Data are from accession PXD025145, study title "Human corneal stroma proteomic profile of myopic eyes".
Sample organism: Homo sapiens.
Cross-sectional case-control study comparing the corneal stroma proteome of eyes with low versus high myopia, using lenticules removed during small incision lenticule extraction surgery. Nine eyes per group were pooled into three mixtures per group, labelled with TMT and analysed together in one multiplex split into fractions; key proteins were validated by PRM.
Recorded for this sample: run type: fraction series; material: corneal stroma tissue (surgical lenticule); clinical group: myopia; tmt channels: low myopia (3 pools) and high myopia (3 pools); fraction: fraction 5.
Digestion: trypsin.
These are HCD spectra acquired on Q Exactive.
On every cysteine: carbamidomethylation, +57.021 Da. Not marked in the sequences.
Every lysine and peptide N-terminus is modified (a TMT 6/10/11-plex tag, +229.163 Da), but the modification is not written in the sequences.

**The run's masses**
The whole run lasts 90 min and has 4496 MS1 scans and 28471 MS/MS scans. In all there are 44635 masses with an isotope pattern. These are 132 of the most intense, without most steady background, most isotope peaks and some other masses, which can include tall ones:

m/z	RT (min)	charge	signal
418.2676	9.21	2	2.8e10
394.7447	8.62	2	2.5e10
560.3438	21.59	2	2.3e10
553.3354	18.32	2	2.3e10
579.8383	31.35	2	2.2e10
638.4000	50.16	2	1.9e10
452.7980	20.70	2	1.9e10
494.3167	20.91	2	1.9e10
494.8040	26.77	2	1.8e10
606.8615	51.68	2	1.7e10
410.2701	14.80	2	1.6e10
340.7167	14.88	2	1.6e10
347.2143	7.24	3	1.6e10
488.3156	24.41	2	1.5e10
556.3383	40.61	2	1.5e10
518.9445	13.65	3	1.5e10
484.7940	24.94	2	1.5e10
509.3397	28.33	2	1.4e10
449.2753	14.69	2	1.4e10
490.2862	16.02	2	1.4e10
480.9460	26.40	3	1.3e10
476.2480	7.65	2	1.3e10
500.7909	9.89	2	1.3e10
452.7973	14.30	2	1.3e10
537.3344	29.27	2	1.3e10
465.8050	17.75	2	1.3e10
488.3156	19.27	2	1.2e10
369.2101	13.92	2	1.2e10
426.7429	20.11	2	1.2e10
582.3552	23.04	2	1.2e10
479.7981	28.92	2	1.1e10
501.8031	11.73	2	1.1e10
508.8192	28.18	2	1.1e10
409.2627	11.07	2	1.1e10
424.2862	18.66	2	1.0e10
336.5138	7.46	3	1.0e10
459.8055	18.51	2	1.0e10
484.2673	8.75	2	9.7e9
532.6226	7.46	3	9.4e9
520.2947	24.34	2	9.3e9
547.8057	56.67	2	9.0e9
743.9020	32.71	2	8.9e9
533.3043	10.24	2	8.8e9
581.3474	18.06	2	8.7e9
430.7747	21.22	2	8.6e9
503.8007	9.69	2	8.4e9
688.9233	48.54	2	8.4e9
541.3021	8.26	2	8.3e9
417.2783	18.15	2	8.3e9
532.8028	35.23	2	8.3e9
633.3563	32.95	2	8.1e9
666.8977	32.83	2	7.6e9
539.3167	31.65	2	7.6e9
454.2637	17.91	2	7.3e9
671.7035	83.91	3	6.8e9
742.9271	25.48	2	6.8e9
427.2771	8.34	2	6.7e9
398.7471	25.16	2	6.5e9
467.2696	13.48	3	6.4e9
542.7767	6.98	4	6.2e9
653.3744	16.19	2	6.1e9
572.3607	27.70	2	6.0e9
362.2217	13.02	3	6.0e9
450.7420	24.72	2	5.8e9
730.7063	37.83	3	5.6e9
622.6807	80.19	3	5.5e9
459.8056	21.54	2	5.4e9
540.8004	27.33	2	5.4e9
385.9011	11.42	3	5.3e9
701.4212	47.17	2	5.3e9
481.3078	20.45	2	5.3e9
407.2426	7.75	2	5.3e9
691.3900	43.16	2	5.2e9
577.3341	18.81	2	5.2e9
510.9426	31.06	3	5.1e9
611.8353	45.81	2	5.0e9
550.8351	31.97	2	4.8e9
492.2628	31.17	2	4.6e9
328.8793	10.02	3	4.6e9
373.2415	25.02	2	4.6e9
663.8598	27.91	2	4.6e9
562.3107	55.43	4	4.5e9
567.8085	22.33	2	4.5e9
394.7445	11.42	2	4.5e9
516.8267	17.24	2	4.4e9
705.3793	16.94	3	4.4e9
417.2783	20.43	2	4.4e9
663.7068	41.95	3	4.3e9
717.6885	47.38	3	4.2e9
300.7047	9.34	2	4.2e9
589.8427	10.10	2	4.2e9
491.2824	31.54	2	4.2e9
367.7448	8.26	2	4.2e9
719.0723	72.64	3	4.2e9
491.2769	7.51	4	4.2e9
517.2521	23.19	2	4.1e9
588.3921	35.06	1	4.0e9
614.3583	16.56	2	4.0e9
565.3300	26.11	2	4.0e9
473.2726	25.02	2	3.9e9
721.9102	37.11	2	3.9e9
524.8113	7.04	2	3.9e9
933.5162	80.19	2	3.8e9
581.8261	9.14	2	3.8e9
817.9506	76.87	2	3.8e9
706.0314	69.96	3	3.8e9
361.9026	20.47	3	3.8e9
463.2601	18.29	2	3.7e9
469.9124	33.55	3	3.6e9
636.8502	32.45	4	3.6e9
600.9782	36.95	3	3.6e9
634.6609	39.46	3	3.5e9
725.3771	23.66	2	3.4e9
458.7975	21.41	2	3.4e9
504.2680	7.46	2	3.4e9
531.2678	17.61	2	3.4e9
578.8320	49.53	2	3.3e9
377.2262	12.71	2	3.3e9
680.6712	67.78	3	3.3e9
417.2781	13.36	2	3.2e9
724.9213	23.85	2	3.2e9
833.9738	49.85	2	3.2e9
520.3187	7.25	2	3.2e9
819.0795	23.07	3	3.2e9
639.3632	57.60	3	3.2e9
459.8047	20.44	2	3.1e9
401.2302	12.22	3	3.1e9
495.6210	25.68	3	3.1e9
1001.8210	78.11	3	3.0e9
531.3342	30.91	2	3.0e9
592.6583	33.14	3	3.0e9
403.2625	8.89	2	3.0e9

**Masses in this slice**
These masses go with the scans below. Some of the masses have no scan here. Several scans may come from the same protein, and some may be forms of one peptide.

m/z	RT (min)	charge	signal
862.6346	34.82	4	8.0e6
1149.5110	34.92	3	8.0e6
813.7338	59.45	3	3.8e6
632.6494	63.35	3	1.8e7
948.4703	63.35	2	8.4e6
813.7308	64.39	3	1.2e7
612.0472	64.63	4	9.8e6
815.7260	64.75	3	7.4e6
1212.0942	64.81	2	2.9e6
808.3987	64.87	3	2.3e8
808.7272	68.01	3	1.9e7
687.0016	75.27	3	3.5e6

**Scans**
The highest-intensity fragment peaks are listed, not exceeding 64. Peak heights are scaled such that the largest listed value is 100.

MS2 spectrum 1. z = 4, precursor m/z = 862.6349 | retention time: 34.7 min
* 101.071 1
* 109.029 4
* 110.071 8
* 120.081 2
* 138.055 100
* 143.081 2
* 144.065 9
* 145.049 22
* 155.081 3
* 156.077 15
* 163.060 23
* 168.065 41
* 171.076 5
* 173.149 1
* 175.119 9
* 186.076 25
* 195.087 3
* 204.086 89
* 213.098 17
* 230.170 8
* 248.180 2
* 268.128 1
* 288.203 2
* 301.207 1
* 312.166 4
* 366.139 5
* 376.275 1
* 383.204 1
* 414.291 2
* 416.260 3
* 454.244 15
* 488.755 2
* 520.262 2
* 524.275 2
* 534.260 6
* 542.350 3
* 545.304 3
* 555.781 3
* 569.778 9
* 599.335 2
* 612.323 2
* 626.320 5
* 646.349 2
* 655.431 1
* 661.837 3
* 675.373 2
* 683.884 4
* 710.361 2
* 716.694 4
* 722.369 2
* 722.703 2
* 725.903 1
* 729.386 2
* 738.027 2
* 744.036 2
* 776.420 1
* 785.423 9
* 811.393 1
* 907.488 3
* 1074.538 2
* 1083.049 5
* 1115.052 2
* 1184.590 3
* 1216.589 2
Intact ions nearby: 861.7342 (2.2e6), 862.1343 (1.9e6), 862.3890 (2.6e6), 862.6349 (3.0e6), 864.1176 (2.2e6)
Assignment: RGTFTDCALAN[Glycan:HexNAc2Hex5]M[Oxidation]TEQIR selected as M+2 (confidence 90%)
Peak labels: {"138.055": "HexNAc fragment oxonium", "204.086": "HexNAc oxonium", "168.065": "HexNAc-2H2O oxonium", "186.076": "HexNAc-H2O oxonium", "454.244": "b6^2", "144.065": "HexNAc fragment oxonium", "175.119": "y1", "569.778": "b8^2", "230.170": "tag ion", "534.260": "b7^2", "366.139": "HexHexNAc oxonium", "626.320": "b9^2", "907.488": "b6", "416.260": "y3", "545.304": "y4", "661.837": "b10^2", "1115.052": "Y0^2", "646.349": "y5", "1216.589": "Y1^2", "729.386": "y6-CH4SO", "120.081": "F immonium", "288.203": "y2", "811.393": "Y1^3", "101.071": "Q immonium"}

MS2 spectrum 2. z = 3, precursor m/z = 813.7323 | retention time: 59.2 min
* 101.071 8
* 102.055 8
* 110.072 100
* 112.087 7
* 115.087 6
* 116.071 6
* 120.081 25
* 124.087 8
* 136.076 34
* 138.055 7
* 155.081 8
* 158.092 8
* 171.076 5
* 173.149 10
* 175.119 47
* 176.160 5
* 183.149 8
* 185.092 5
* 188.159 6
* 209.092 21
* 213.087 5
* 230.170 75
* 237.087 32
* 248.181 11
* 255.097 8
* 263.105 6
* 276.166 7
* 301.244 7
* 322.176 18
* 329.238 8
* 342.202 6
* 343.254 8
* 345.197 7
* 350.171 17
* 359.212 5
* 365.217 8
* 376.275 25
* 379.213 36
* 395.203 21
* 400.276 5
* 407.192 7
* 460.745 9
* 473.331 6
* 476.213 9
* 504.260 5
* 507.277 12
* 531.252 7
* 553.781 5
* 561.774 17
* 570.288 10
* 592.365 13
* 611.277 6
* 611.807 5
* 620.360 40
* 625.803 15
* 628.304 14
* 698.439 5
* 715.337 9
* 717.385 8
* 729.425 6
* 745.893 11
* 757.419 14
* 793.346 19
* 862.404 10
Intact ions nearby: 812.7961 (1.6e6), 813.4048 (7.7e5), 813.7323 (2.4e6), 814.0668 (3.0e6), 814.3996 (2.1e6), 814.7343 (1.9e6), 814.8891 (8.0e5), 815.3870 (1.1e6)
Assignment: none found

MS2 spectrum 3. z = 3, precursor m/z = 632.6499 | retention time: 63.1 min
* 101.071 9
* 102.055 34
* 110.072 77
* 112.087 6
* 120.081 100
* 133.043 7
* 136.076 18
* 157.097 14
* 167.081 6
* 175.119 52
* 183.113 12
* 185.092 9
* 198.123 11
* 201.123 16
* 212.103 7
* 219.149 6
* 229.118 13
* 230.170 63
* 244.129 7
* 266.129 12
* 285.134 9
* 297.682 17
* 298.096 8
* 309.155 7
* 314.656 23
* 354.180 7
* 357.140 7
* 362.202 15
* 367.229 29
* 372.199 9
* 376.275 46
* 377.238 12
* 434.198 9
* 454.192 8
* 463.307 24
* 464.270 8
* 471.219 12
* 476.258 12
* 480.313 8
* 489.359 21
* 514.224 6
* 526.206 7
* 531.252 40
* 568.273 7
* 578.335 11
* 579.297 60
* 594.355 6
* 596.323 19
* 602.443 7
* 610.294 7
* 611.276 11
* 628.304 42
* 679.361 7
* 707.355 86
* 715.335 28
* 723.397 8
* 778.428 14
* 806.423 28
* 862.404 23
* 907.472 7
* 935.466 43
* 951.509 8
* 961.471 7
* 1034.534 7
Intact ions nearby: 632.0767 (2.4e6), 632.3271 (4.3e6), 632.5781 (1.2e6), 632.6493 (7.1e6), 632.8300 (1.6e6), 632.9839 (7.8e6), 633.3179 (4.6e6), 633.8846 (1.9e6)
Assignment: FSDQVEVFSPPGSDR (confidence 99%)
Peak labels: {"120.081": "F immonium", "707.355": "b4", "230.170": "tag ion", "579.297": "b3", "175.119": "y1", "935.466": "b6", "628.304": "y6", "531.252": "y5", "102.055": "E immonium", "715.335": "y7", "806.423": "b5", "314.656": "y6^2", "862.404": "y8", "201.123": "internal VE-CO", "778.428": "a5", "157.097": "internal SP-CO", "229.118": "internal VE", "377.238": "b1", "266.129": "y5^2", "611.276": "y6-NH3", "185.092": "internal SP", "434.198": "y4", "101.071": "Q immonium", "454.192": "internal PPGSD", "464.270": "b2", "610.294": "y6-H2O", "357.140": "internal PGSD", "907.472": "a6", "679.361": "a4", "1034.534": "b7", "961.471": "y9", "167.081": "internal SP-H2O", "514.224": "y5-NH3", "112.087": "R-NH3 immonium"}

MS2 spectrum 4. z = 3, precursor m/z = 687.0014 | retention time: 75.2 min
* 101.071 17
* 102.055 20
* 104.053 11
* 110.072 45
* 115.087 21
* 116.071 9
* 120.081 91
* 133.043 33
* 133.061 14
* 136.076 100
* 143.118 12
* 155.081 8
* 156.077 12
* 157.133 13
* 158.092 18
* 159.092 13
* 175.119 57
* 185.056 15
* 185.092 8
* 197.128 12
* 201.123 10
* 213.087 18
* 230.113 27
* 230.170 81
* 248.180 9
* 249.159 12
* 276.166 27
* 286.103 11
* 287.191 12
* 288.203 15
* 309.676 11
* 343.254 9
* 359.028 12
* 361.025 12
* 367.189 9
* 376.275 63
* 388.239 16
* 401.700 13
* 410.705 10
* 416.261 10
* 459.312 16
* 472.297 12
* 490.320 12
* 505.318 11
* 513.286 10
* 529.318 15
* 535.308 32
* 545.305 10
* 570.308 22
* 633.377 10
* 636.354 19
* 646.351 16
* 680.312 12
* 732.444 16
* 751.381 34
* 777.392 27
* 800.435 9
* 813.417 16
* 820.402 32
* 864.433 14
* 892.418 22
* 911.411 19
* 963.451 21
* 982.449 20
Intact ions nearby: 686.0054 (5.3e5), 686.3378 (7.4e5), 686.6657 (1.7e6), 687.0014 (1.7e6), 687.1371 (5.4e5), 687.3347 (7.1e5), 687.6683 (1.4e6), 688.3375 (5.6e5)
Assignment: GTFTDCALAN[Deamidated]MTEQIR selected as M+1 (confidence 90%)
Peak labels: {"120.081": "F immonium", "230.170": "tag ion", "175.119": "y1", "751.381": "b5", "133.043": "C(cam) immonium", "535.308": "b3", "777.392": "y6", "892.418": "y7", "963.451": "y8", "102.055": "E immonium", "982.449": "b7", "911.411": "b6", "636.354": "b4", "158.092": "y1-NH3", "101.071": "Q immonium", "646.351": "y5", "388.239": "b2", "288.203": "y2", "287.191": "b1", "104.053": "M immonium", "416.261": "y3", "545.305": "y4"}

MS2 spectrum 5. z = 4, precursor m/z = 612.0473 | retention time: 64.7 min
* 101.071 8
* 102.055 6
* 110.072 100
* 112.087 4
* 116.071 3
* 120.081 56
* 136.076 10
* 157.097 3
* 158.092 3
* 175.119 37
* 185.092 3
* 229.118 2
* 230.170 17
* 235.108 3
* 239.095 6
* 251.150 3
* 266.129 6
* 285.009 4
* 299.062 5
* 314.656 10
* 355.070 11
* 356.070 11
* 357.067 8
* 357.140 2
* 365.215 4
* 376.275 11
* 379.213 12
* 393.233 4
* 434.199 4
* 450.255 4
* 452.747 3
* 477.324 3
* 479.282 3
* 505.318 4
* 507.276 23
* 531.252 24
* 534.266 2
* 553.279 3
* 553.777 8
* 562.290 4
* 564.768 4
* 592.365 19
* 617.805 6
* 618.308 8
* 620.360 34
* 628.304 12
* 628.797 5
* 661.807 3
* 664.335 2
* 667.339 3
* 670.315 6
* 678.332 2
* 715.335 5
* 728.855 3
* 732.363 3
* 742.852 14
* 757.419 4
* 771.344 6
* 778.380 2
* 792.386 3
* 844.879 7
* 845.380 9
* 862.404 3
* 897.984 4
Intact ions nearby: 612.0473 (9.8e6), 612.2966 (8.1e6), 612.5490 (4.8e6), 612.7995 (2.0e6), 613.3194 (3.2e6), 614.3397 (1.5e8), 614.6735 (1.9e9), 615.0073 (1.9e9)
Relative to scan 3, the neutral mass is about 549.23 Da heavier. The peaks in common include that scan's y1, y4, y5, y5^2, y6, y6^2, y7 and y8.
Assignment: YGGLHFSDQVEVFSPPGSDR with a sodium ion in place of a proton (+21.982 Da); the site is not settled (confidence 90%)
Peak labels: {"110.072": "H immonium", "120.081": "F immonium", "175.119": "y1", "620.360": "b4", "531.252": "y5", "507.276": "b3", "592.365": "a4", "230.170": "tag ion", "742.852": "b11^2", "379.213": "b5^2", "628.304": "y6", "136.076": "Y immonium", "314.656": "y6^2", "845.380": "y8-NH3", "101.071": "Q immonium", "553.777": "b8^2", "618.308": "b9^2+i", "844.879": "y15^2", "771.344": "y14^2", "617.805": "b9^2", "266.129": "y5^2", "670.315": "y12^2", "715.335": "y7", "434.199": "y4", "757.419": "b5", "112.087": "R-NH3 immonium", "393.233": "b1", "450.255": "b2", "157.097": "internal SP-CO", "667.339": "b10^2", "792.386": "b12^2", "235.108": "internal FS", "251.150": "internal LH", "661.807": "y12-NH3^2", "158.092": "y1-NH3", "452.747": "b6^2", "479.282": "a3", "862.404": "y8", "185.092": "internal SP", "357.140": "internal PGSD"}

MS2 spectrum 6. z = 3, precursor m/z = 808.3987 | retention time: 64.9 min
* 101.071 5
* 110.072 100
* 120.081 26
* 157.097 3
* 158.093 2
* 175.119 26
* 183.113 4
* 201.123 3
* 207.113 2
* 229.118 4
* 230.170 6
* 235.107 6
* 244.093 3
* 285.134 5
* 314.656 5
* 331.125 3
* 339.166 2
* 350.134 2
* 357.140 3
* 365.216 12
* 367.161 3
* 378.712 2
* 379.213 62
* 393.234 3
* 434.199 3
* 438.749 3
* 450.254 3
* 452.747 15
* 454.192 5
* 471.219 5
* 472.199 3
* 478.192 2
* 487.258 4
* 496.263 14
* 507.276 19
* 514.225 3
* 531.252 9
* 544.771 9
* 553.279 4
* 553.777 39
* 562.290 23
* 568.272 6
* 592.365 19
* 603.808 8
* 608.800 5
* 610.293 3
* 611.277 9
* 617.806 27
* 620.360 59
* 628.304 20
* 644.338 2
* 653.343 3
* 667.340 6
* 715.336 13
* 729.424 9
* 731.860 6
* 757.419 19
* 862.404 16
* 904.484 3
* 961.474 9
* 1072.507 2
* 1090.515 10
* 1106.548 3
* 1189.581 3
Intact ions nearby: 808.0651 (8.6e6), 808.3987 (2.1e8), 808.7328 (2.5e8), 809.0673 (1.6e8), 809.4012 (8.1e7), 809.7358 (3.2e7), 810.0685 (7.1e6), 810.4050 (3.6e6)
Relative to scan 5, the neutral mass is about 21.99 Da lighter. Shared peaks include that scan's b10^2, y1, y4, y5, y6, y6^2, y7 and y8. Shifted by that mass, divided by the ion's charge: scan 5's b11^2 to 731.860.
Assignment: YGGLHFSDQVEVFSPPGSDR (confidence 99%)
Peak labels: {"110.072": "H immonium", "379.213": "b5^2", "620.360": "b4", "553.777": "b8^2", "617.806": "b9^2", "175.119": "y1", "120.081": "F immonium", "628.304": "y6", "592.365": "a4", "507.276": "b3", "757.419": "b5", "862.404": "y8", "452.747": "b6^2", "496.263": "b7^2", "715.336": "y7", "1090.515": "y10", "531.252": "y5", "544.771": "b8-H2O^2", "729.424": "a5", "611.277": "y6-NH3", "961.474": "y9", "667.340": "b10^2", "731.860": "b11^2", "230.170": "tag ion", "235.107": "internal FS", "101.071": "Q immonium", "285.134": "internal HF", "608.800": "b9-H2O^2", "314.656": "y6^2", "454.192": "internal PPGSD", "229.118": "internal VE", "487.258": "b7-H2O^2", "393.234": "b1", "244.093": "internal DQ", "434.199": "y4", "514.225": "y5-NH3", "610.293": "y6-H2O", "201.123": "internal VE-CO", "1106.548": "b8", "357.140": "internal PGSD", "904.484": "b6", "450.254": "b2", "331.125": "internal SDQ", "1189.581": "y11", "350.134": "internal FSD", "1072.507": "y10-H2O", "207.113": "internal FS-CO", "478.192": "internal FSDQ", "339.166": "internal SPPG", "158.093": "y1-NH3"}

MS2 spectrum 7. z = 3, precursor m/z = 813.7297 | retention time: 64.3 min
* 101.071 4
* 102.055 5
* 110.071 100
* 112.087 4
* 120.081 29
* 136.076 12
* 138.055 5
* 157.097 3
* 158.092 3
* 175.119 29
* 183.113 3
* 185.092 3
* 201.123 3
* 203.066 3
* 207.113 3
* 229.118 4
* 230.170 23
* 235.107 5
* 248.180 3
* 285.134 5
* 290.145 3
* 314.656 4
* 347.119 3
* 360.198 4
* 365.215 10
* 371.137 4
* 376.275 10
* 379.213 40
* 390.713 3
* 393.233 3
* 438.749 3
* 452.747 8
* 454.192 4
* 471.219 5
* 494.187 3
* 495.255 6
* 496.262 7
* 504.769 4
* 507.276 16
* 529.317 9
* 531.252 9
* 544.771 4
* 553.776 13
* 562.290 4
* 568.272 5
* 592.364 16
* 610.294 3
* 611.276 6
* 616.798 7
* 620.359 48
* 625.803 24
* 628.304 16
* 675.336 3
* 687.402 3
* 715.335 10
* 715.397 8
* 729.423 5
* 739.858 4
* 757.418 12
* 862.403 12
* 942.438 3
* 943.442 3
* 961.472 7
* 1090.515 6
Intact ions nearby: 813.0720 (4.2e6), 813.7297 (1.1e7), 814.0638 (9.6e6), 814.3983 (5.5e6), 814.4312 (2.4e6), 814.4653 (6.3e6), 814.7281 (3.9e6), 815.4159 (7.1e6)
Assignment: unidentified

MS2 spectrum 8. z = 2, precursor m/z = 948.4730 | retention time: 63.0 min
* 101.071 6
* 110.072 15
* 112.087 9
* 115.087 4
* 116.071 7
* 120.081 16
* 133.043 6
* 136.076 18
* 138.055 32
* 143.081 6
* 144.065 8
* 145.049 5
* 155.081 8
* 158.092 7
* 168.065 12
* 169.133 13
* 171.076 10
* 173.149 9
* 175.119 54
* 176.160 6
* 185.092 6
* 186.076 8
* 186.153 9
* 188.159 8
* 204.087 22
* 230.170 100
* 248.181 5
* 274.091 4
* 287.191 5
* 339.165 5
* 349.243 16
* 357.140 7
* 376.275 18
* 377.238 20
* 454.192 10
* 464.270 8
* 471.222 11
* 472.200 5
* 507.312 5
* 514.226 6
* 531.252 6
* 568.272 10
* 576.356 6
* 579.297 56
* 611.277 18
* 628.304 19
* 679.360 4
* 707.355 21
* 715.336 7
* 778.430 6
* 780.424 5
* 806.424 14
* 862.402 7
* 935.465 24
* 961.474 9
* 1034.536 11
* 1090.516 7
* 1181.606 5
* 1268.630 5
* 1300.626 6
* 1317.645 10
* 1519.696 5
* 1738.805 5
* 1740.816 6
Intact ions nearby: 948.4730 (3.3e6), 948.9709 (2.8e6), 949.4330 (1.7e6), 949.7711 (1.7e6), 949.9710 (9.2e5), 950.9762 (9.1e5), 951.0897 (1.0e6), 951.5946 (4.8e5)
The same neutral mass as scan 3, at another charge and at about the same time. Shared peaks include scan 3's b6, b7, y1, y5, y6, y7, y8 and y9.
Assignment: FSDQVEVFSPPGSDR (confidence 99%)
Peak labels: {"230.170": "tag ion", "579.297": "b3", "175.119": "y1", "935.465": "b6", "707.355": "b4", "377.238": "b1", "628.304": "y6", "611.277": "y6-NH3", "120.081": "F immonium", "349.243": "a1", "806.424": "b5", "1034.536": "b7", "1317.645": "y12", "454.192": "internal PPGSD", "961.474": "y9", "112.087": "R-NH3 immonium", "464.270": "b2", "155.081": "internal PG", "158.092": "y1-NH3", "715.336": "y7", "862.402": "y8", "1090.516": "y10", "357.140": "internal PGSD", "514.226": "y5-NH3", "185.092": "internal SP", "531.252": "y5", "101.071": "Q immonium", "778.430": "a5", "1300.626": "y12-NH3", "1181.606": "b8", "472.200": "internal DQVE", "339.165": "internal SPPG", "1268.630": "b9", "1519.696": "y14", "679.360": "a4"}

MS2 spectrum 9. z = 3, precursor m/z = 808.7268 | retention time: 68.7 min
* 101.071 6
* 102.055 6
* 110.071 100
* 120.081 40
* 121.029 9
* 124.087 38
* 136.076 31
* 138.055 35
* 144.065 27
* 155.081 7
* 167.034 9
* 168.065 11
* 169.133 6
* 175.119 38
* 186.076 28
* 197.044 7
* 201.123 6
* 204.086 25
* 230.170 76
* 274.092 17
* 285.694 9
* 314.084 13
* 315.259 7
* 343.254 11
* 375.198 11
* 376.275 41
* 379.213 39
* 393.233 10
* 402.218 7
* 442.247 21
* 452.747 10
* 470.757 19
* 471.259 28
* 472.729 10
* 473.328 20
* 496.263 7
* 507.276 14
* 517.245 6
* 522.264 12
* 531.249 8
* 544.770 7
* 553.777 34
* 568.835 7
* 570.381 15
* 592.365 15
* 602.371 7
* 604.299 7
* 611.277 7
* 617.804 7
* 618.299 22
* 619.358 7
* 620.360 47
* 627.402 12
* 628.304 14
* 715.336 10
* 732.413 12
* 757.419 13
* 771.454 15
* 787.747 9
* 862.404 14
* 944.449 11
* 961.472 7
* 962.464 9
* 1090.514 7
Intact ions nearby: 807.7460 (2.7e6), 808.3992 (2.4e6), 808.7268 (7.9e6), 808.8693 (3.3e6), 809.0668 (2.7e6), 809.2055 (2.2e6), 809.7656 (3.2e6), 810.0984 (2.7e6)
Relative to scan 6, the neutral mass is about 0.98 Da heavier. The peaks in common include scan 6's b8^2, y1, y5, y6, y7, y8, y9 and y10. Moved by the same mass, divided by the ion's charge: that scan's b9^2 to 618.299.
Assignment: YGGLHFSDQ[Deamidated]VEVFSPPGSDR (confidence 90%) or YGGLHFSDQVEVFSPPGSDR selected as M+1 (confidence 5%)
The extra dalton could be deamidation or an isotope peak.
Peak labels, assuming the first: {"110.071": "H immonium", "230.170": "tag ion", "620.360": "b4", "120.081": "F immonium", "379.213": "b5^2", "175.119": "y1", "553.777": "b8^2", "136.076": "Y immonium", "618.299": "b9^2", "592.365": "a4", "628.304": "y6", "862.404": "y8", "507.276": "b3", "757.419": "b5", "944.449": "y9-NH3", "393.233": "b1", "452.747": "b6^2", "472.729": "y9-NH3^2", "715.336": "y7", "531.249": "y5", "496.263": "b7^2", "611.277": "y6-NH3", "961.472": "y9", "544.770": "b8-H2O^2", "155.081": "internal PG", "1090.514": "y10", "102.055": "E immonium"}

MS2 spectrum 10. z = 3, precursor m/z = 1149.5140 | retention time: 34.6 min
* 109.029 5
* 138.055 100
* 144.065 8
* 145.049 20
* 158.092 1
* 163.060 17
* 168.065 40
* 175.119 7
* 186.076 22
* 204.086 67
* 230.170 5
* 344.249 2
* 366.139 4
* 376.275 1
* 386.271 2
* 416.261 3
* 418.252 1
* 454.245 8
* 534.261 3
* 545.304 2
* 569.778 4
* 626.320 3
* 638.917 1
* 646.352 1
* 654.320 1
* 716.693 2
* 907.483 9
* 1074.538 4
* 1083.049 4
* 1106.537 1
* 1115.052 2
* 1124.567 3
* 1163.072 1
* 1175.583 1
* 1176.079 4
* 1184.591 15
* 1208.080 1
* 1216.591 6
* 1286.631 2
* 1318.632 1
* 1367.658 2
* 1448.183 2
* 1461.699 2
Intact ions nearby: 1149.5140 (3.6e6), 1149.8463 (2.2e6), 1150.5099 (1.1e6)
Assignment: RGTFTDCALAN[Glycan:HexNAc2Hex5]M[Oxidation]TEQIR selected as M+1 (confidence 90%)
Peak labels: {"138.055": "HexNAc fragment oxonium", "204.086": "HexNAc oxonium", "168.065": "HexNAc-2H2O oxonium", "186.076": "HexNAc-H2O oxonium", "907.483": "b6", "454.245": "b6^2", "144.065": "HexNAc fragment oxonium", "175.119": "y1", "1216.591": "Y1^2", "230.170": "tag ion", "569.778": "b8^2", "366.139": "HexHexNAc oxonium", "416.261": "y3", "626.320": "b9^2", "534.261": "b7^2", "386.271": "b1", "1115.052": "Y0^2", "545.304": "y4", "646.352": "y5", "158.092": "y1-NH3"}

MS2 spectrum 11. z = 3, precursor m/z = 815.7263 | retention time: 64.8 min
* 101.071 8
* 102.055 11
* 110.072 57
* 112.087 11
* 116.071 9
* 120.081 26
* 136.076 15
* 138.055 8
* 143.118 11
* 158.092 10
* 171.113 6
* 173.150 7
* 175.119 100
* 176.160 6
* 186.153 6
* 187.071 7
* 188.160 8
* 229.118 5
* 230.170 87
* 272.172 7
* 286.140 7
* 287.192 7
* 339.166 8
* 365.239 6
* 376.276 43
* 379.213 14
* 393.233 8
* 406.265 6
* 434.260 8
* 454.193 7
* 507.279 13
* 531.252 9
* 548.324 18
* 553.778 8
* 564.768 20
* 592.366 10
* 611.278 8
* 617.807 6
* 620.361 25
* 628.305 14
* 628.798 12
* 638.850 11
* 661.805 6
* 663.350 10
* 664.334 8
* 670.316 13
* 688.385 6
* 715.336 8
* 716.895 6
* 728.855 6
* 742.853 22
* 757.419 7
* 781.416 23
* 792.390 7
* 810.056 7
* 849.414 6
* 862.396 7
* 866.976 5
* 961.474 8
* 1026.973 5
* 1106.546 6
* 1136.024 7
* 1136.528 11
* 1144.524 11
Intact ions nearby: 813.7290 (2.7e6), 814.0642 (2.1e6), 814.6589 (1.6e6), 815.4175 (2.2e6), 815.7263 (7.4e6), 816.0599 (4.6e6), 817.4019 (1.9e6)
Assignment: unknown

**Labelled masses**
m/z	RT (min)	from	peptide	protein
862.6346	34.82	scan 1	RGTFTDCALAN[Glycan:HexNAc2Hex5]M[Oxidation]TEQIR selected as M+2	COL6A2
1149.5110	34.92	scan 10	RGTFTDCALAN[Glycan:HexNAc2Hex5]M[Oxidation]TEQIR selected as M+1	COL6A2
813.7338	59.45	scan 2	unknown	-
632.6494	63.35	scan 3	FSDQVEVFSPPGSDR	COL6A2
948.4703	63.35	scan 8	FSDQVEVFSPPGSDR	COL6A2
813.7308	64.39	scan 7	unknown	-
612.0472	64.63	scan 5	YGGLHFSDQVEVFSPPGSDR + a sodium ion in place of a proton (+21.982 Da) (site open)	COL6A2
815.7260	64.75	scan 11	unknown	-
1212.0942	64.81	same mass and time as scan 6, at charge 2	YGGLHFSDQVEVFSPPGSDR	COL6A2
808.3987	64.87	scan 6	YGGLHFSDQVEVFSPPGSDR	COL6A2
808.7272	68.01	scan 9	YGGLHFSDQ[Deamidated]VEVFSPPGSDR	COL6A2
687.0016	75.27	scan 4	GTFTDCALAN[Deamidated]MTEQIR selected as M+1	COL6A2

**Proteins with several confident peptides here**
- Scans 1, 3, 4, 5, 6, 8, 9 and 10: 4 peptides of Collagen alpha-2(VI) chain (COL6A2, P12110). These scans cover residues 96-115 and 130-146 of its 1019 residues.